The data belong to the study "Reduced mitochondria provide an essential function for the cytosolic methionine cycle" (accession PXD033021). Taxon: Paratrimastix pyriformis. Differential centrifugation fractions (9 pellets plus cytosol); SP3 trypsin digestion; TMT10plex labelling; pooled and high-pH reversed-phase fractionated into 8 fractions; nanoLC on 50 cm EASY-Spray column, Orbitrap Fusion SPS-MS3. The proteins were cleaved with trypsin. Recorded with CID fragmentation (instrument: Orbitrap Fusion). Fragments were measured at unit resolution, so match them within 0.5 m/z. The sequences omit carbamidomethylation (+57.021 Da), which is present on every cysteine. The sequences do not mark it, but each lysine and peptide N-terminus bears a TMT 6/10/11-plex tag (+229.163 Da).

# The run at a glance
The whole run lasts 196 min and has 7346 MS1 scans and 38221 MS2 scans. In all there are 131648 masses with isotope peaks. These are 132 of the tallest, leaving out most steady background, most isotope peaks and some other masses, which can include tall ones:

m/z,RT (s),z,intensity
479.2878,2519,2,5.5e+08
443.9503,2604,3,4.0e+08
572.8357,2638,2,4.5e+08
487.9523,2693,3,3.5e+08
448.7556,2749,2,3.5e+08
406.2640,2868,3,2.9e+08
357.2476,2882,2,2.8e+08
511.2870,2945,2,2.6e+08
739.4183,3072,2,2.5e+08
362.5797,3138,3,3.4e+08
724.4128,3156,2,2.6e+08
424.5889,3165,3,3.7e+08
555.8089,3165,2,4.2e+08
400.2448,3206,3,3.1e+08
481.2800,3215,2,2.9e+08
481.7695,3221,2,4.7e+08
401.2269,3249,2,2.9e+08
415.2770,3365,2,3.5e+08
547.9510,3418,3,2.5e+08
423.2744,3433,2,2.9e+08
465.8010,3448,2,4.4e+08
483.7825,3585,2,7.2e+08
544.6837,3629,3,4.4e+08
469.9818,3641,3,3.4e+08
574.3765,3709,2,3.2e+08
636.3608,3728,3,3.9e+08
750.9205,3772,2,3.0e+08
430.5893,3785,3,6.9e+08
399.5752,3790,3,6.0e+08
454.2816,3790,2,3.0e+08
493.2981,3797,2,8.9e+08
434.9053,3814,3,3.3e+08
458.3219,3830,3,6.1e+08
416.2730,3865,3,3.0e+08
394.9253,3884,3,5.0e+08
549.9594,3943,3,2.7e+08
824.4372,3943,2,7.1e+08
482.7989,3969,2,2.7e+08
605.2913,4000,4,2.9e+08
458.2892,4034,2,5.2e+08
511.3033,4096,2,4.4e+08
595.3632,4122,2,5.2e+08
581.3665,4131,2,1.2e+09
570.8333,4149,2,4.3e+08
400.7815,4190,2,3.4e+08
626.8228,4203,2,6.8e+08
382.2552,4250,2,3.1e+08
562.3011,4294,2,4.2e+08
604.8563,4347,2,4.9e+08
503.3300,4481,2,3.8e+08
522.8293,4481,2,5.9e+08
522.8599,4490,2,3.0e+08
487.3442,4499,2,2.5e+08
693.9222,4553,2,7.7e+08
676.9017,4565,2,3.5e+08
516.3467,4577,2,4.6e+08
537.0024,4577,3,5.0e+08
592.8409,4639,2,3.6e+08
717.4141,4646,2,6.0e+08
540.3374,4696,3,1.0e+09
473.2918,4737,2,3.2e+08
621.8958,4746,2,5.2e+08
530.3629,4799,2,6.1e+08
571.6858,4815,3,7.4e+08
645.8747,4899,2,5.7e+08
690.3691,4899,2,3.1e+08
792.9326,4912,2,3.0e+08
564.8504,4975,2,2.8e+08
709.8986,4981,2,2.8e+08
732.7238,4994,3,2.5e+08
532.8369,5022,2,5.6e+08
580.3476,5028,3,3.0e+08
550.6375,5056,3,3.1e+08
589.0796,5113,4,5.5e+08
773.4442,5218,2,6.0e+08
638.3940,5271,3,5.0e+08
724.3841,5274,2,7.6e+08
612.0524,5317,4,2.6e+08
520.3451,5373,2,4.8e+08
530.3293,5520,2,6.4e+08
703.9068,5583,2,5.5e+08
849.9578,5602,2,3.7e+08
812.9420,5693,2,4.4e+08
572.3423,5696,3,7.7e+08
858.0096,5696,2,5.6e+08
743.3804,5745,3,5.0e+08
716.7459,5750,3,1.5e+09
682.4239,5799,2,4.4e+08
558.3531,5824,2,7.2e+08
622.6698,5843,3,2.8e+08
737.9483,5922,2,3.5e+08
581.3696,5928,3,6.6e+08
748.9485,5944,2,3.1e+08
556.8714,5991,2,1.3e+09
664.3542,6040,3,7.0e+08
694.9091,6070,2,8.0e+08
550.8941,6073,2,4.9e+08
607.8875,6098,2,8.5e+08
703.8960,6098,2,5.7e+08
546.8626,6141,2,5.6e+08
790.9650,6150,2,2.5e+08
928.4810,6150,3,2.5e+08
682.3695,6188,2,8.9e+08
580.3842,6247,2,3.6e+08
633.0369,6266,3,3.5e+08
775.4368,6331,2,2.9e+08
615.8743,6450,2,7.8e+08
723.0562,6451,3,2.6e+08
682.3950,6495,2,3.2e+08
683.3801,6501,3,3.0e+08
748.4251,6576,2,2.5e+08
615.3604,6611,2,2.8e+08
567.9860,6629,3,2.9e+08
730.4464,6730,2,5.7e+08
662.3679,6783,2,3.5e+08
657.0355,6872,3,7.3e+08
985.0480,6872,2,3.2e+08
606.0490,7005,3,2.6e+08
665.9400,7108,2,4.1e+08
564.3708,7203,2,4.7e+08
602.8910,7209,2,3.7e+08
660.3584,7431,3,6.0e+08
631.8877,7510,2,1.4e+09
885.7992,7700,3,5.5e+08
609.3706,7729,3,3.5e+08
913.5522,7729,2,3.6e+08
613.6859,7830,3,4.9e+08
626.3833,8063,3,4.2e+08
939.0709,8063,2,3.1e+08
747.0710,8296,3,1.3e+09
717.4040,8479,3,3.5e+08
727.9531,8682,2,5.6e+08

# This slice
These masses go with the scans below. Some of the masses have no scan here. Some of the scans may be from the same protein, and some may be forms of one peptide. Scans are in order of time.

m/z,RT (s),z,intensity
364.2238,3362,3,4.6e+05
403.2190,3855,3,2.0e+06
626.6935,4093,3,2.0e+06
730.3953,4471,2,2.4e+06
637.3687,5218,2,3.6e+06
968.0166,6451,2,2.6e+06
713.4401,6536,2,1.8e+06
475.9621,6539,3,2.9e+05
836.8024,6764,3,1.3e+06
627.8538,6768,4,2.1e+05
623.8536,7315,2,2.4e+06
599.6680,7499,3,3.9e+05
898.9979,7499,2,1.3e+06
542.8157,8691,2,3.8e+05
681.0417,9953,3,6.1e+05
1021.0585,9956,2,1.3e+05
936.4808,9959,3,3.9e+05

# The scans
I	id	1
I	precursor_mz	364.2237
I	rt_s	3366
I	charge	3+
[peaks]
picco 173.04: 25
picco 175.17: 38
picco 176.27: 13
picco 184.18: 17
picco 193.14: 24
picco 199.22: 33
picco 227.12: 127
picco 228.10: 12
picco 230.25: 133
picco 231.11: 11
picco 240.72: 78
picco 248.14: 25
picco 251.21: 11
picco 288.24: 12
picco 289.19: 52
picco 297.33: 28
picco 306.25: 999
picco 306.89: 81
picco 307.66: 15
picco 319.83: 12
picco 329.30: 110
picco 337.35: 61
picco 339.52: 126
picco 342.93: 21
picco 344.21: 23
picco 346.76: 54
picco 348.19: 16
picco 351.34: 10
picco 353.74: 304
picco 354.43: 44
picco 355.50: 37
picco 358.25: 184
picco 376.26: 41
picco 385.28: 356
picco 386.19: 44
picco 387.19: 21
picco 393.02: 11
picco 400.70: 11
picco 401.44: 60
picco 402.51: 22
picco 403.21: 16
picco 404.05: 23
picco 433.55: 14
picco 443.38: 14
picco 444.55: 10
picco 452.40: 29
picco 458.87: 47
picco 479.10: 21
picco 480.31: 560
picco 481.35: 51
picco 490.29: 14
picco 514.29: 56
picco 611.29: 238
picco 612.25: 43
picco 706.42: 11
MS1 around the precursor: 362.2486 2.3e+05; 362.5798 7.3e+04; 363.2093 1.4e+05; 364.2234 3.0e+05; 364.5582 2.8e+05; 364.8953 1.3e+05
Hits:
  HLPEPLR (99%)
From: Dynein-1-alpha heavy chain (PAPYR_6141, A0ABQ8UIC2)
Interpreted peaks:
ion	m/z
y_1	175.17
y_3^2+	193.14
b_2^2+	240.72
b_3^2+	289.19
y_5^2+	306.25
b_4^2+	353.74
parent-H2O^3+	358.25
y_3	385.28
y_3 isotope	386.19
a_2	452.40
b_6^2+	458.87
b_2	480.31
b_2 isotope	481.35
y_4	514.29
y_5	611.29
y_5 isotope	612.25

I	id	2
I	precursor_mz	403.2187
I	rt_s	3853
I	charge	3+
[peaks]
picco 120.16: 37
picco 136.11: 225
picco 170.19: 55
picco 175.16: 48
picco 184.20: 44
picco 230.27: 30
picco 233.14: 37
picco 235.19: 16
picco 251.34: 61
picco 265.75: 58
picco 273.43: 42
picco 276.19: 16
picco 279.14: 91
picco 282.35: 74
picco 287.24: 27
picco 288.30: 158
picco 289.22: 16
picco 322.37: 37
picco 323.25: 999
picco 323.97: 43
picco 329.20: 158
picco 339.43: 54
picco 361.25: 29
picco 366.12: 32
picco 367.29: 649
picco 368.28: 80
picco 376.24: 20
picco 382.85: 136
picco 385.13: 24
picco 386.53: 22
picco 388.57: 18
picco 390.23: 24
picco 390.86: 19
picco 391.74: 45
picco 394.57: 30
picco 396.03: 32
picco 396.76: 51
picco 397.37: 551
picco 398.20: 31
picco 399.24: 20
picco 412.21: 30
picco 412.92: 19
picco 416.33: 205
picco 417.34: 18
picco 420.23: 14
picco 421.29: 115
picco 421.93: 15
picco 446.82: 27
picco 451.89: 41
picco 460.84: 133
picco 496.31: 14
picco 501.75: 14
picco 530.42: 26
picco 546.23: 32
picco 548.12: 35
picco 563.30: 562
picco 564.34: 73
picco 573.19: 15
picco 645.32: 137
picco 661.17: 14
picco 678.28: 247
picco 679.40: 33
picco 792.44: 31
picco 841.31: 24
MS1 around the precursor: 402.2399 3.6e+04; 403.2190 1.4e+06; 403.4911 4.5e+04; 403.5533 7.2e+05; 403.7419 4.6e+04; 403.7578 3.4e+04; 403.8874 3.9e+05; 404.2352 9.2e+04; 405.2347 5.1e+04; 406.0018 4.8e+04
Hits:
  HYDFQLR (99%)
From: Dynein-1-alpha heavy chain (PAPYR_6141, A0ABQ8UIC2)
Interpreted peaks:
ion	m/z
imm. F	120.16
imm. Y	136.11
y_1	175.16
y_4^2+	282.35
y_2	288.30
b_3^2+	323.25
b_1	367.29
b_1 isotope	368.28
b_4^2+	396.76
y_3	416.33
y_3 isotope	417.34
y_6^2+	421.29
b_5^2+	460.84
b_2	530.42
y_4	563.30
y_4 isotope	564.34
b_3	645.32
y_5	678.28
y_5 isotope	679.40
b_4	792.44

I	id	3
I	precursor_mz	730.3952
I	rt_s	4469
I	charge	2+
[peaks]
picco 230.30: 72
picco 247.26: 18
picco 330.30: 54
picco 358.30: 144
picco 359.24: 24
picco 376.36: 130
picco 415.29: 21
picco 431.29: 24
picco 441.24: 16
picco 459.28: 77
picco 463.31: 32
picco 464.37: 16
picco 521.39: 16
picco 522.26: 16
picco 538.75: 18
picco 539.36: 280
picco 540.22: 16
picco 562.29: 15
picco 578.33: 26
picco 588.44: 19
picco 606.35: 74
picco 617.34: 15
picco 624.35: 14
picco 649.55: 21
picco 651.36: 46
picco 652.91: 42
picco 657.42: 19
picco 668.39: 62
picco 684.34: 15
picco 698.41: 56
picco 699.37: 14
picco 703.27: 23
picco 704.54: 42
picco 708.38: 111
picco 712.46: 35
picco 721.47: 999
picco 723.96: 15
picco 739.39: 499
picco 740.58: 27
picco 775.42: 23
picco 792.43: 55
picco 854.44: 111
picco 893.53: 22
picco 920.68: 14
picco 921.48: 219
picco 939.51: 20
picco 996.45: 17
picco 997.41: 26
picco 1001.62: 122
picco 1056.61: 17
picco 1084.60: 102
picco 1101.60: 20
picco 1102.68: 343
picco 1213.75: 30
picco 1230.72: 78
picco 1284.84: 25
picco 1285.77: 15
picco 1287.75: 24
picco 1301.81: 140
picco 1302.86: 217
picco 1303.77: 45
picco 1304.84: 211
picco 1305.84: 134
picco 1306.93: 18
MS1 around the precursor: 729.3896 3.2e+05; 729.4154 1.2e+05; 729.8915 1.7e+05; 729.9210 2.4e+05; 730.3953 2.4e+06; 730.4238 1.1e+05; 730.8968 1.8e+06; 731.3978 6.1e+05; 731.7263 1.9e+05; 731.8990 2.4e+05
Hits:
  QTFDAEYK (99%)
From: Dynein-1-alpha heavy chain (PAPYR_6141, A0ABQ8UIC2)
Interpreted peaks:
ion	m/z
a_1	330.30
b_1 or y_1-H2O	358.30
y_1	376.36
a_2	431.29
b_2-H2O	441.24
b_2	459.28
y_2-H2O	521.39
y_2	539.36
y_2 isotope	540.22
a_3	578.33
b_3	606.35
y_3-NH3	651.36
y_3	668.39
b_4-H2O	703.27
y_4	739.39
y_4 isotope	740.58
b_5-NH3	775.42
b_5	792.43
y_5	854.44
a_6	893.53
b_6	921.48
y_6	1001.62
b_7 or y_7-H2O	1084.60
y_7	1102.68

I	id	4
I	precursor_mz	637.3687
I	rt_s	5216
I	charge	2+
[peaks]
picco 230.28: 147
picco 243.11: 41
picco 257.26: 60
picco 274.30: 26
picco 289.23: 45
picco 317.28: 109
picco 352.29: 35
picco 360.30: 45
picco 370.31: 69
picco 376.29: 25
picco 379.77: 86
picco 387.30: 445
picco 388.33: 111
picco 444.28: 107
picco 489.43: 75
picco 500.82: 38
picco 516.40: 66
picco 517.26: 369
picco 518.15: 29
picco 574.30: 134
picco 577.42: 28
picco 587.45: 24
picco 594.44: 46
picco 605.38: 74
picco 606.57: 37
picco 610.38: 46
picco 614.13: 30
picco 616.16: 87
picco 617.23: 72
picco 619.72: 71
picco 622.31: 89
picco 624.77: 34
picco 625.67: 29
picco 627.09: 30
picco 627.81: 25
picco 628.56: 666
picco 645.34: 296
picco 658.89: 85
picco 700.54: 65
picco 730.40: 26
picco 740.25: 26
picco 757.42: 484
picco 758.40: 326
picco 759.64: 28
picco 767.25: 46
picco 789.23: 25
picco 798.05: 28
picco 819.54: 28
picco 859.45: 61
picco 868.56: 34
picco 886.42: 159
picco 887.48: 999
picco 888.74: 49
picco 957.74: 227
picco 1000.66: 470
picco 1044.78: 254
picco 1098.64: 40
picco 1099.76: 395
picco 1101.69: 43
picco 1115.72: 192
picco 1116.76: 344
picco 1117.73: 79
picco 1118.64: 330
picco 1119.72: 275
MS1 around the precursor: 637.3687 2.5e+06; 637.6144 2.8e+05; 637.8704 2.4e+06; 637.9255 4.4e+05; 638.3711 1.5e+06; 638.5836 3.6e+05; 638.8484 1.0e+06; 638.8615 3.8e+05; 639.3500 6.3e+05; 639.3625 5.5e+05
Hits:
  SAEGALELVR (99%)
From: Dynein-1-alpha heavy chain (PAPYR_6141, A0ABQ8UIC2)
Interpreted peaks:
ion	m/z
y_2-NH3	257.26
y_2	274.30
a_1	289.23
b_1	317.28
a_2	360.30
y_3	387.30
a_3	489.43
y_4	516.40
b_3	517.26
b_3 isotope	518.15
b_4	574.30
parent-H2O^2+	628.56
b_5	645.34
y_6	700.54
a_6	730.40
y_7	757.42
a_7	859.45
y_8-H2O	868.56
y_8	886.42
b_7	887.48
y_9	957.74
b_8	1000.66
b_9	1099.76

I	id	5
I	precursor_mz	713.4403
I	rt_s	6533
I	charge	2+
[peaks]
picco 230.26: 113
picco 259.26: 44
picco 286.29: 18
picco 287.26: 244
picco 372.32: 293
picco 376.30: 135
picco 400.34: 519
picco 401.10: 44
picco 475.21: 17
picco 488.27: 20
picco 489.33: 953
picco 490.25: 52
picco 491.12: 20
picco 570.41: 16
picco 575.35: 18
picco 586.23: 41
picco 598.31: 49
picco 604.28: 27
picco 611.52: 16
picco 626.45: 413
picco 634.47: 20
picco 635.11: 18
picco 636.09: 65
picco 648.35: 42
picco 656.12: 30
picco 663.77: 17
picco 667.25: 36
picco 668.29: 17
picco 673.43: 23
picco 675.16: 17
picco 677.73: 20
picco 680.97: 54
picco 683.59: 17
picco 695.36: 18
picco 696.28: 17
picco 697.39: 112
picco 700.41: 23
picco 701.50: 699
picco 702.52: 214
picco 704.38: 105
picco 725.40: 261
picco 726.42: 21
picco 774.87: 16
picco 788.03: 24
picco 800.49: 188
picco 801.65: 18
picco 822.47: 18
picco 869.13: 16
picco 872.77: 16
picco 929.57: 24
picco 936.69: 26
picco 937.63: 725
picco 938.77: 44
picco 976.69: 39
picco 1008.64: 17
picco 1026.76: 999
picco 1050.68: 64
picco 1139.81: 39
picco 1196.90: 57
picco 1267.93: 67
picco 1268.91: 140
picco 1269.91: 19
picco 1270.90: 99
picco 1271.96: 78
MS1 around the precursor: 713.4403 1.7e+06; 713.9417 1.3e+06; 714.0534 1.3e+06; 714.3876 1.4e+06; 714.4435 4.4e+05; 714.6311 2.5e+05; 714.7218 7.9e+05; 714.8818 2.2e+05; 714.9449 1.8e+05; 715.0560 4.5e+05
Hits:
  GLPEVPDLK (99%)
From: Dynein-1-alpha heavy chain (PAPYR_6141, A0ABQ8UIC2)
Interpreted peaks:
ion	m/z
a_1	259.26
b_1	287.26
a_2	372.32
y_1	376.30
b_2	400.34
y_2	489.33
y_2 isotope	490.25
b_4	626.45
y_4	701.50
y_4 isotope	702.52
parent-H2O^2+	704.38
b_5	725.40
b_5 isotope	726.42
y_5	800.49
y_5 isotope	801.65
y_6	929.57
b_7	937.63
b_7 isotope	938.77
y_7-H2O	1008.64
y_7	1026.76
b_8	1050.68
y_8	1139.81

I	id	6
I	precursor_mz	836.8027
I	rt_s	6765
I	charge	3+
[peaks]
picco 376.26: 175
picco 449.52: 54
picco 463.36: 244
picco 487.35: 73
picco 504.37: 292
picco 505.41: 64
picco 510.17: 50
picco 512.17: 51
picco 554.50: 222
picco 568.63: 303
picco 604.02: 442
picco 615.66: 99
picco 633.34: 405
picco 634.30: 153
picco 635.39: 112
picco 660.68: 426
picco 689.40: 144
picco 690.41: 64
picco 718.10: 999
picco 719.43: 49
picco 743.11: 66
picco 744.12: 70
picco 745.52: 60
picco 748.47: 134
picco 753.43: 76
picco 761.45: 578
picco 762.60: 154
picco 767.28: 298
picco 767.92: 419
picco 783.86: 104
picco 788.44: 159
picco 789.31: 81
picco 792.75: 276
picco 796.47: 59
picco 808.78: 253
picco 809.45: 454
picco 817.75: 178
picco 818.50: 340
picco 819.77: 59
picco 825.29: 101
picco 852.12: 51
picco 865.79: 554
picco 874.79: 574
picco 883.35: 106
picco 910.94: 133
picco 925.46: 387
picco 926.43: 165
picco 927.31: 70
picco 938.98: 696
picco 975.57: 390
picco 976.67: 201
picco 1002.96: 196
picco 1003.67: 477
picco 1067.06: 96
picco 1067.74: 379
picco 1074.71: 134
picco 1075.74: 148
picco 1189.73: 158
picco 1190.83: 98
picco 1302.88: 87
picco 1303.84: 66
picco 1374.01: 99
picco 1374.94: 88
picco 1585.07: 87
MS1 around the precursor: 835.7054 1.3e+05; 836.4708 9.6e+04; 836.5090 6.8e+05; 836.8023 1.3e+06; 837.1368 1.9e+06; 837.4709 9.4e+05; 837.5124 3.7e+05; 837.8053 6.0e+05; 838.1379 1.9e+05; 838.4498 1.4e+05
Hits:
  LGCEVHPIALDVTLQEQK (99%)
From: Dynein-1-alpha heavy chain (PAPYR_6141, A0ABQ8UIC2)
Interpreted peaks:
ion	m/z
y_1	376.26
b_6^2+	463.36
y_2-NH3	487.35
y_2	504.37
y_2 isotope	505.41
b_8^2+ or y_13-H2O^3+	568.63
b_9^2+	604.02
y_3	633.34
y_3 isotope	634.30
b_10^2+	660.68
b_4	689.40
b_4 isotope	690.41
b_11^2+	718.10
y_11^2+	744.12
y_4	761.45
y_4 isotope	762.60
b_12^2+	767.92
b_5	788.44
b_5 isotope	789.31
y_12^2+	792.75
b_13^2+	817.75
y_13-H2O^2+	852.12
b_14^2+	874.79
y_14^2+	910.94
b_6	925.46
b_6 isotope	926.43
b_15^2+	938.98
y_6	975.57
y_6 isotope	976.67
b_16^2+	1002.96
b_17^2+	1067.06
y_7	1074.71
y_8	1189.73
y_8 isotope	1190.83
y_9	1302.88
y_9 isotope	1303.84

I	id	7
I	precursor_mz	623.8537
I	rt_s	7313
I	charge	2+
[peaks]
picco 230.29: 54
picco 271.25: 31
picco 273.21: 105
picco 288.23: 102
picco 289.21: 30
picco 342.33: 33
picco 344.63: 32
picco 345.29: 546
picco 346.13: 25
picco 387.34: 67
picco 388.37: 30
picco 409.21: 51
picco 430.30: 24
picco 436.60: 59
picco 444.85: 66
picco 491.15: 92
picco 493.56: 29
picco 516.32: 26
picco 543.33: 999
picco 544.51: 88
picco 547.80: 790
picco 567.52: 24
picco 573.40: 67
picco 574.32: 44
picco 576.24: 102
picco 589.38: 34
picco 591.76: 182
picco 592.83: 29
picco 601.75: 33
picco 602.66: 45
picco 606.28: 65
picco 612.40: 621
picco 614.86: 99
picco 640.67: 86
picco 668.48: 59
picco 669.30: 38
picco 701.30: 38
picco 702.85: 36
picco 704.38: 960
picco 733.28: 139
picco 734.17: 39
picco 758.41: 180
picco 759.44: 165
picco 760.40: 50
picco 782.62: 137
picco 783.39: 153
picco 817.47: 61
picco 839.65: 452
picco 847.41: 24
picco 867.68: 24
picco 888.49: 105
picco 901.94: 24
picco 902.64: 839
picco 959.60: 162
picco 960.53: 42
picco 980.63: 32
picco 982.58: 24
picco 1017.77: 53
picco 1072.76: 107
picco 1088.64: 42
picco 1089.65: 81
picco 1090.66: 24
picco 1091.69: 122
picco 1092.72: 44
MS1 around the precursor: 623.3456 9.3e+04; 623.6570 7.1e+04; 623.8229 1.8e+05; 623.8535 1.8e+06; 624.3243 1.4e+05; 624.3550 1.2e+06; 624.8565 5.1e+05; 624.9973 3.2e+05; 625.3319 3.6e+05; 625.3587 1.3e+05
Hits:
  DPFDLAALR (99%)
From: Dynein-1-alpha heavy chain (PAPYR_6141, A0ABQ8UIC2)
Interpreted peaks:
ion	m/z
y_2-NH3	271.25
y_2	288.23
y_3-NH3	342.33
b_1	345.29
y_4	430.30
y_5	543.33
y_5 isotope	544.51
b_3	589.38
parent-H2O^2+	614.86
b_4	704.38
b_5	817.47
b_6	888.49
y_8	902.64
b_7	959.60
b_7 isotope	960.53
b_8	1072.76

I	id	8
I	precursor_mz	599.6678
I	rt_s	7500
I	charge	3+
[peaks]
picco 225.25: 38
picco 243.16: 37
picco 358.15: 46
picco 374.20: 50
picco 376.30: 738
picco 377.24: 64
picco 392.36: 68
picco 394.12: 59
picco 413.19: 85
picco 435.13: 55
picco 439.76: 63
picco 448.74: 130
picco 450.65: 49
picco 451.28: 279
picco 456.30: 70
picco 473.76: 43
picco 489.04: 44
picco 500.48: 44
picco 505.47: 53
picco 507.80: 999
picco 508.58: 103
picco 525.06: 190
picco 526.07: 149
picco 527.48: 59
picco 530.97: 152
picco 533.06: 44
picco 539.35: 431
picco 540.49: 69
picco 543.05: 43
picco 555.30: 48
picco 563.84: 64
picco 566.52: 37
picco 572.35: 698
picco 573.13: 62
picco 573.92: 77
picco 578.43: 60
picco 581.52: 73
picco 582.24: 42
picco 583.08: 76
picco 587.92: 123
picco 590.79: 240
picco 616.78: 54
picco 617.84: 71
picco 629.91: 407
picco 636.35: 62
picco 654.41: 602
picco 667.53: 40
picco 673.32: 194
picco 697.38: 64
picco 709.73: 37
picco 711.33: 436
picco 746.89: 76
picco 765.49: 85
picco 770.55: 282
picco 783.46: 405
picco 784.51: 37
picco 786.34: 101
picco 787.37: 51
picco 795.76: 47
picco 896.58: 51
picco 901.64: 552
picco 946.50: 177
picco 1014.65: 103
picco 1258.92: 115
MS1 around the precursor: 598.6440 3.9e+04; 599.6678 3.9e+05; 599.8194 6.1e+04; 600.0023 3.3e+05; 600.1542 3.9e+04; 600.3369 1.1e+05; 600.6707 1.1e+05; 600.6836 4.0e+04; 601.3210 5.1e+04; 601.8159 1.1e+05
Hits:
  LIADQMLEDYK (99%)
From: Dynein-1-alpha heavy chain (PAPYR_6141, A0ABQ8UIC2)
Interpreted peaks:
ion	m/z
y_1	376.30
y_1 isotope	377.24
y_4^2+	392.36
y_5^2+	448.74
b_6^2+	451.28
b_2	456.30
b_7^2+	507.80
b_3	527.48
y_2	539.35
y_2 isotope	540.49
b_8^2+	572.35
y_7^2+	578.43
b_9^2+	629.91
y_3	654.41
b_10^2+	711.33
y_4-H2O	765.49
b_5	770.55
y_4	783.46
y_4 isotope	784.51
y_5	896.58
b_6	901.64
b_7	1014.65

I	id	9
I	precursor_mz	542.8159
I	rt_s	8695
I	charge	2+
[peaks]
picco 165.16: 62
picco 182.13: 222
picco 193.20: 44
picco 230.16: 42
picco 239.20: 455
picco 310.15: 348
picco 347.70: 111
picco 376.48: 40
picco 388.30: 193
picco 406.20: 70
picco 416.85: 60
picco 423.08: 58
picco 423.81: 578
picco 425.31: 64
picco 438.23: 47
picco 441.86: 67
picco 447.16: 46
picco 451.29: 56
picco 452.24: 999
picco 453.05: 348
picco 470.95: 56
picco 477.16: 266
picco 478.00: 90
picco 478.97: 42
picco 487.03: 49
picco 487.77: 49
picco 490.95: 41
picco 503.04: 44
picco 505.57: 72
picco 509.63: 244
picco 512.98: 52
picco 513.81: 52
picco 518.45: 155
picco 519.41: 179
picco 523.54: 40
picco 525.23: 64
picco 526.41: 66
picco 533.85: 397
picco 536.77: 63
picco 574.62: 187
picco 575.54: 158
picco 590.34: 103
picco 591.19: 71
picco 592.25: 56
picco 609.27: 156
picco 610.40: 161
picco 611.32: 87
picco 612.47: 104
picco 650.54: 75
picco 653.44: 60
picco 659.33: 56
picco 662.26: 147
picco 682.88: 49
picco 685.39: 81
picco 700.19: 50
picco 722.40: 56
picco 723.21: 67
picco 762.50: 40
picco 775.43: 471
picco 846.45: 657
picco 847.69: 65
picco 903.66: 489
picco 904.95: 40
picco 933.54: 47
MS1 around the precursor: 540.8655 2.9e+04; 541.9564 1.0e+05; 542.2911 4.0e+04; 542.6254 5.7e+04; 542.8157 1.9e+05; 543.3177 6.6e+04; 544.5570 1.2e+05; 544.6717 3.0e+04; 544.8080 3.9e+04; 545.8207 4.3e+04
Hits:
  LATFIAGY (95%)
From: Dynein-1-alpha heavy chain (PAPYR_6141, A0ABQ8UIC2)
Interpreted peaks:
ion	m/z
y_1	182.13
y_2	239.20
y_3	310.15
parent-H2O^2+	533.85
y_6-H2O	653.44
b_4	662.26
b_5	775.43
b_6	846.45
b_7	903.66

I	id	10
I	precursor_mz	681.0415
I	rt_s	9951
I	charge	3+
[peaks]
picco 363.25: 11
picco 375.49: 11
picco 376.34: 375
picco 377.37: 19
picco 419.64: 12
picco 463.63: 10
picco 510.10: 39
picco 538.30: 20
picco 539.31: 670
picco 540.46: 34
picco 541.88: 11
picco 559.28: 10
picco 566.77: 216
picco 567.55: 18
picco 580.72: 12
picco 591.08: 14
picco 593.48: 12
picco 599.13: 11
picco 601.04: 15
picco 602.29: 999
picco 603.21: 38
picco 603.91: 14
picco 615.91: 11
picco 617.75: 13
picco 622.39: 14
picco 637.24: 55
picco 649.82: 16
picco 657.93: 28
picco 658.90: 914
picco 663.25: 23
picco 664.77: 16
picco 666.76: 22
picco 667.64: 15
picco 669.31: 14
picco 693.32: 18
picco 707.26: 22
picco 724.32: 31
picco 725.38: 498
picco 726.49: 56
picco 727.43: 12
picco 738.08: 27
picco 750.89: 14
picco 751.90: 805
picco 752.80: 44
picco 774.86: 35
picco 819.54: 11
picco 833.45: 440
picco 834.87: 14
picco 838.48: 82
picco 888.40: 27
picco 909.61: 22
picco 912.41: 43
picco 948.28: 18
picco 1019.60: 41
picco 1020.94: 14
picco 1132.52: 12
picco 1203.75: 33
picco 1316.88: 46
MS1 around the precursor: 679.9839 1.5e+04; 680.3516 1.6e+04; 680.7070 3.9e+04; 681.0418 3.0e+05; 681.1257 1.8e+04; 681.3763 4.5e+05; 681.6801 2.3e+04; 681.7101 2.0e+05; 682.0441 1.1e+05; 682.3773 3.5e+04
Hits:
  LTDAEEMLALWYK (99%)
From: Dynein-1-alpha heavy chain (PAPYR_6141, A0ABQ8UIC2)
Interpreted peaks:
ion	m/z
y_1	376.34
y_1 isotope	377.37
y_2	539.31
y_2 isotope	540.46
b_8^2+	566.77
b_9^2+	602.29
b_10^2+	658.90
y_3	725.38
y_3 isotope	726.49
b_11^2+	751.90
b_12^2+	833.45
y_4	838.48
b_6	888.40
y_5	909.61
b_7	1019.60
b_9	1203.75
b_10	1316.88

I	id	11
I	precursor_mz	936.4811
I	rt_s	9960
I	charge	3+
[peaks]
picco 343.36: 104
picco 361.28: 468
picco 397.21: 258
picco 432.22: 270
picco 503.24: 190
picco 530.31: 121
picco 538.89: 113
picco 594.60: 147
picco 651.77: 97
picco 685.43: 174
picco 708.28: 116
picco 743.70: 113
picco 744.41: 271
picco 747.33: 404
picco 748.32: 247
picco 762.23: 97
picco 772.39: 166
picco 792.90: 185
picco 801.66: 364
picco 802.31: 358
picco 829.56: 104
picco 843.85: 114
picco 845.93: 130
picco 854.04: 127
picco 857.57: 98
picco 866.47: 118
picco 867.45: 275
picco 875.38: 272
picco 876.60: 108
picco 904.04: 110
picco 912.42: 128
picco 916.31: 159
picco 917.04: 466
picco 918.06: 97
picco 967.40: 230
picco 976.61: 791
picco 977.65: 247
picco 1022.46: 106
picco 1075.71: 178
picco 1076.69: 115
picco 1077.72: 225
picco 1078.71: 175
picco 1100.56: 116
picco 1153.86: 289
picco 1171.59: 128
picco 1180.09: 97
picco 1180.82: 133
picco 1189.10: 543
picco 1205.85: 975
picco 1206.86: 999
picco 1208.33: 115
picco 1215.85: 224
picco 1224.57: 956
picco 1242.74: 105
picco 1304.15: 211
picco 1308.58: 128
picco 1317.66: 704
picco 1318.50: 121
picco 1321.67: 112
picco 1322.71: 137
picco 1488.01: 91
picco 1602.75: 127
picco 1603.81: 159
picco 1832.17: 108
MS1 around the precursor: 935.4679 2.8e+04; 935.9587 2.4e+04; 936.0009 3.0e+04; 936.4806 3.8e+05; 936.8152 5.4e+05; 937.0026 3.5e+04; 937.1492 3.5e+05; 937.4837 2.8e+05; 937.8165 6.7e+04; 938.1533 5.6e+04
Hits:
  LTQLSGTFQPLADMVTQDEAAWR (99%)
From: Dynein-1-alpha heavy chain (PAPYR_6141, A0ABQ8UIC2)
Interpreted peaks:
ion	m/z
b_1	343.36
y_2	361.28
y_3	432.22
y_4	503.24
b_4	685.43
y_6	747.33
y_6 isotope	748.32
b_5	772.39
b_13^2+	801.66
y_14^2+	802.31
b_6	829.56
b_14^2+	867.45
y_7	875.38
b_16^2+	967.40
y_8	976.61
y_8 isotope	977.65
y_9	1075.71
y_9 isotope	1076.69
b_8	1077.72
b_8 isotope	1078.71
b_9	1205.85
y_10	1206.86
b_21^2+	1224.57
b_22^2+	1317.66
y_11	1321.67
y_14	1602.75
b_15	1832.17

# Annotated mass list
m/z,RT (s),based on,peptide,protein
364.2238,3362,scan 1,HLPEPLR,Dynein-1-alpha heavy chain (A0ABQ8UIC2)
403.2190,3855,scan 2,HYDFQLR,Dynein-1-alpha heavy chain (A0ABQ8UIC2)
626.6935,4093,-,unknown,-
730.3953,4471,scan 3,QTFDAEYK,Dynein-1-alpha heavy chain (A0ABQ8UIC2)
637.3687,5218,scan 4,SAEGALELVR,Dynein-1-alpha heavy chain (A0ABQ8UIC2)
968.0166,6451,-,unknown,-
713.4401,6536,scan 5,GLPEVPDLK,Dynein-1-alpha heavy chain (A0ABQ8UIC2)
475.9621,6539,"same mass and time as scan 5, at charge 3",GLPEVPDLK,Dynein-1-alpha heavy chain (A0ABQ8UIC2)
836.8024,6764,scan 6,LGCEVHPIALDVTLQEQK,Dynein-1-alpha heavy chain (A0ABQ8UIC2)
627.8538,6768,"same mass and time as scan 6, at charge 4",LGCEVHPIALDVTLQEQK,Dynein-1-alpha heavy chain (A0ABQ8UIC2)
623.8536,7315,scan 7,DPFDLAALR,Dynein-1-alpha heavy chain (A0ABQ8UIC2)
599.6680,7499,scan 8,LIADQMLEDYK,Dynein-1-alpha heavy chain (A0ABQ8UIC2)
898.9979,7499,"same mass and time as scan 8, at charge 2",LIADQMLEDYK,Dynein-1-alpha heavy chain (A0ABQ8UIC2)
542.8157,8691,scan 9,LATFIAGY,Dynein-1-alpha heavy chain (A0ABQ8UIC2)
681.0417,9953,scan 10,LTDAEEMLALWYK,Dynein-1-alpha heavy chain (A0ABQ8UIC2)
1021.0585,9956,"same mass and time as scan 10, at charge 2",LTDAEEMLALWYK,Dynein-1-alpha heavy chain (A0ABQ8UIC2)
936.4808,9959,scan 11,LTQLSGTFQPLADMVTQDEAAWR,Dynein-1-alpha heavy chain (A0ABQ8UIC2)

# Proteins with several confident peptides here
- Scans 1, 2, 3, 4, 5, 6, 7, 8, 9, 10 and 11: 11 peptides of Dynein-1-alpha heavy chain (PAPYR_6141, A0ABQ8UIC2). These scans cover residues 243-255, 351-358, 377-386, 602-610, 635-652, 1407-1413, 2147-2153, 2915-2925, 2974-2981, 4027-4049 and 4527-4535 of its 4770 residues.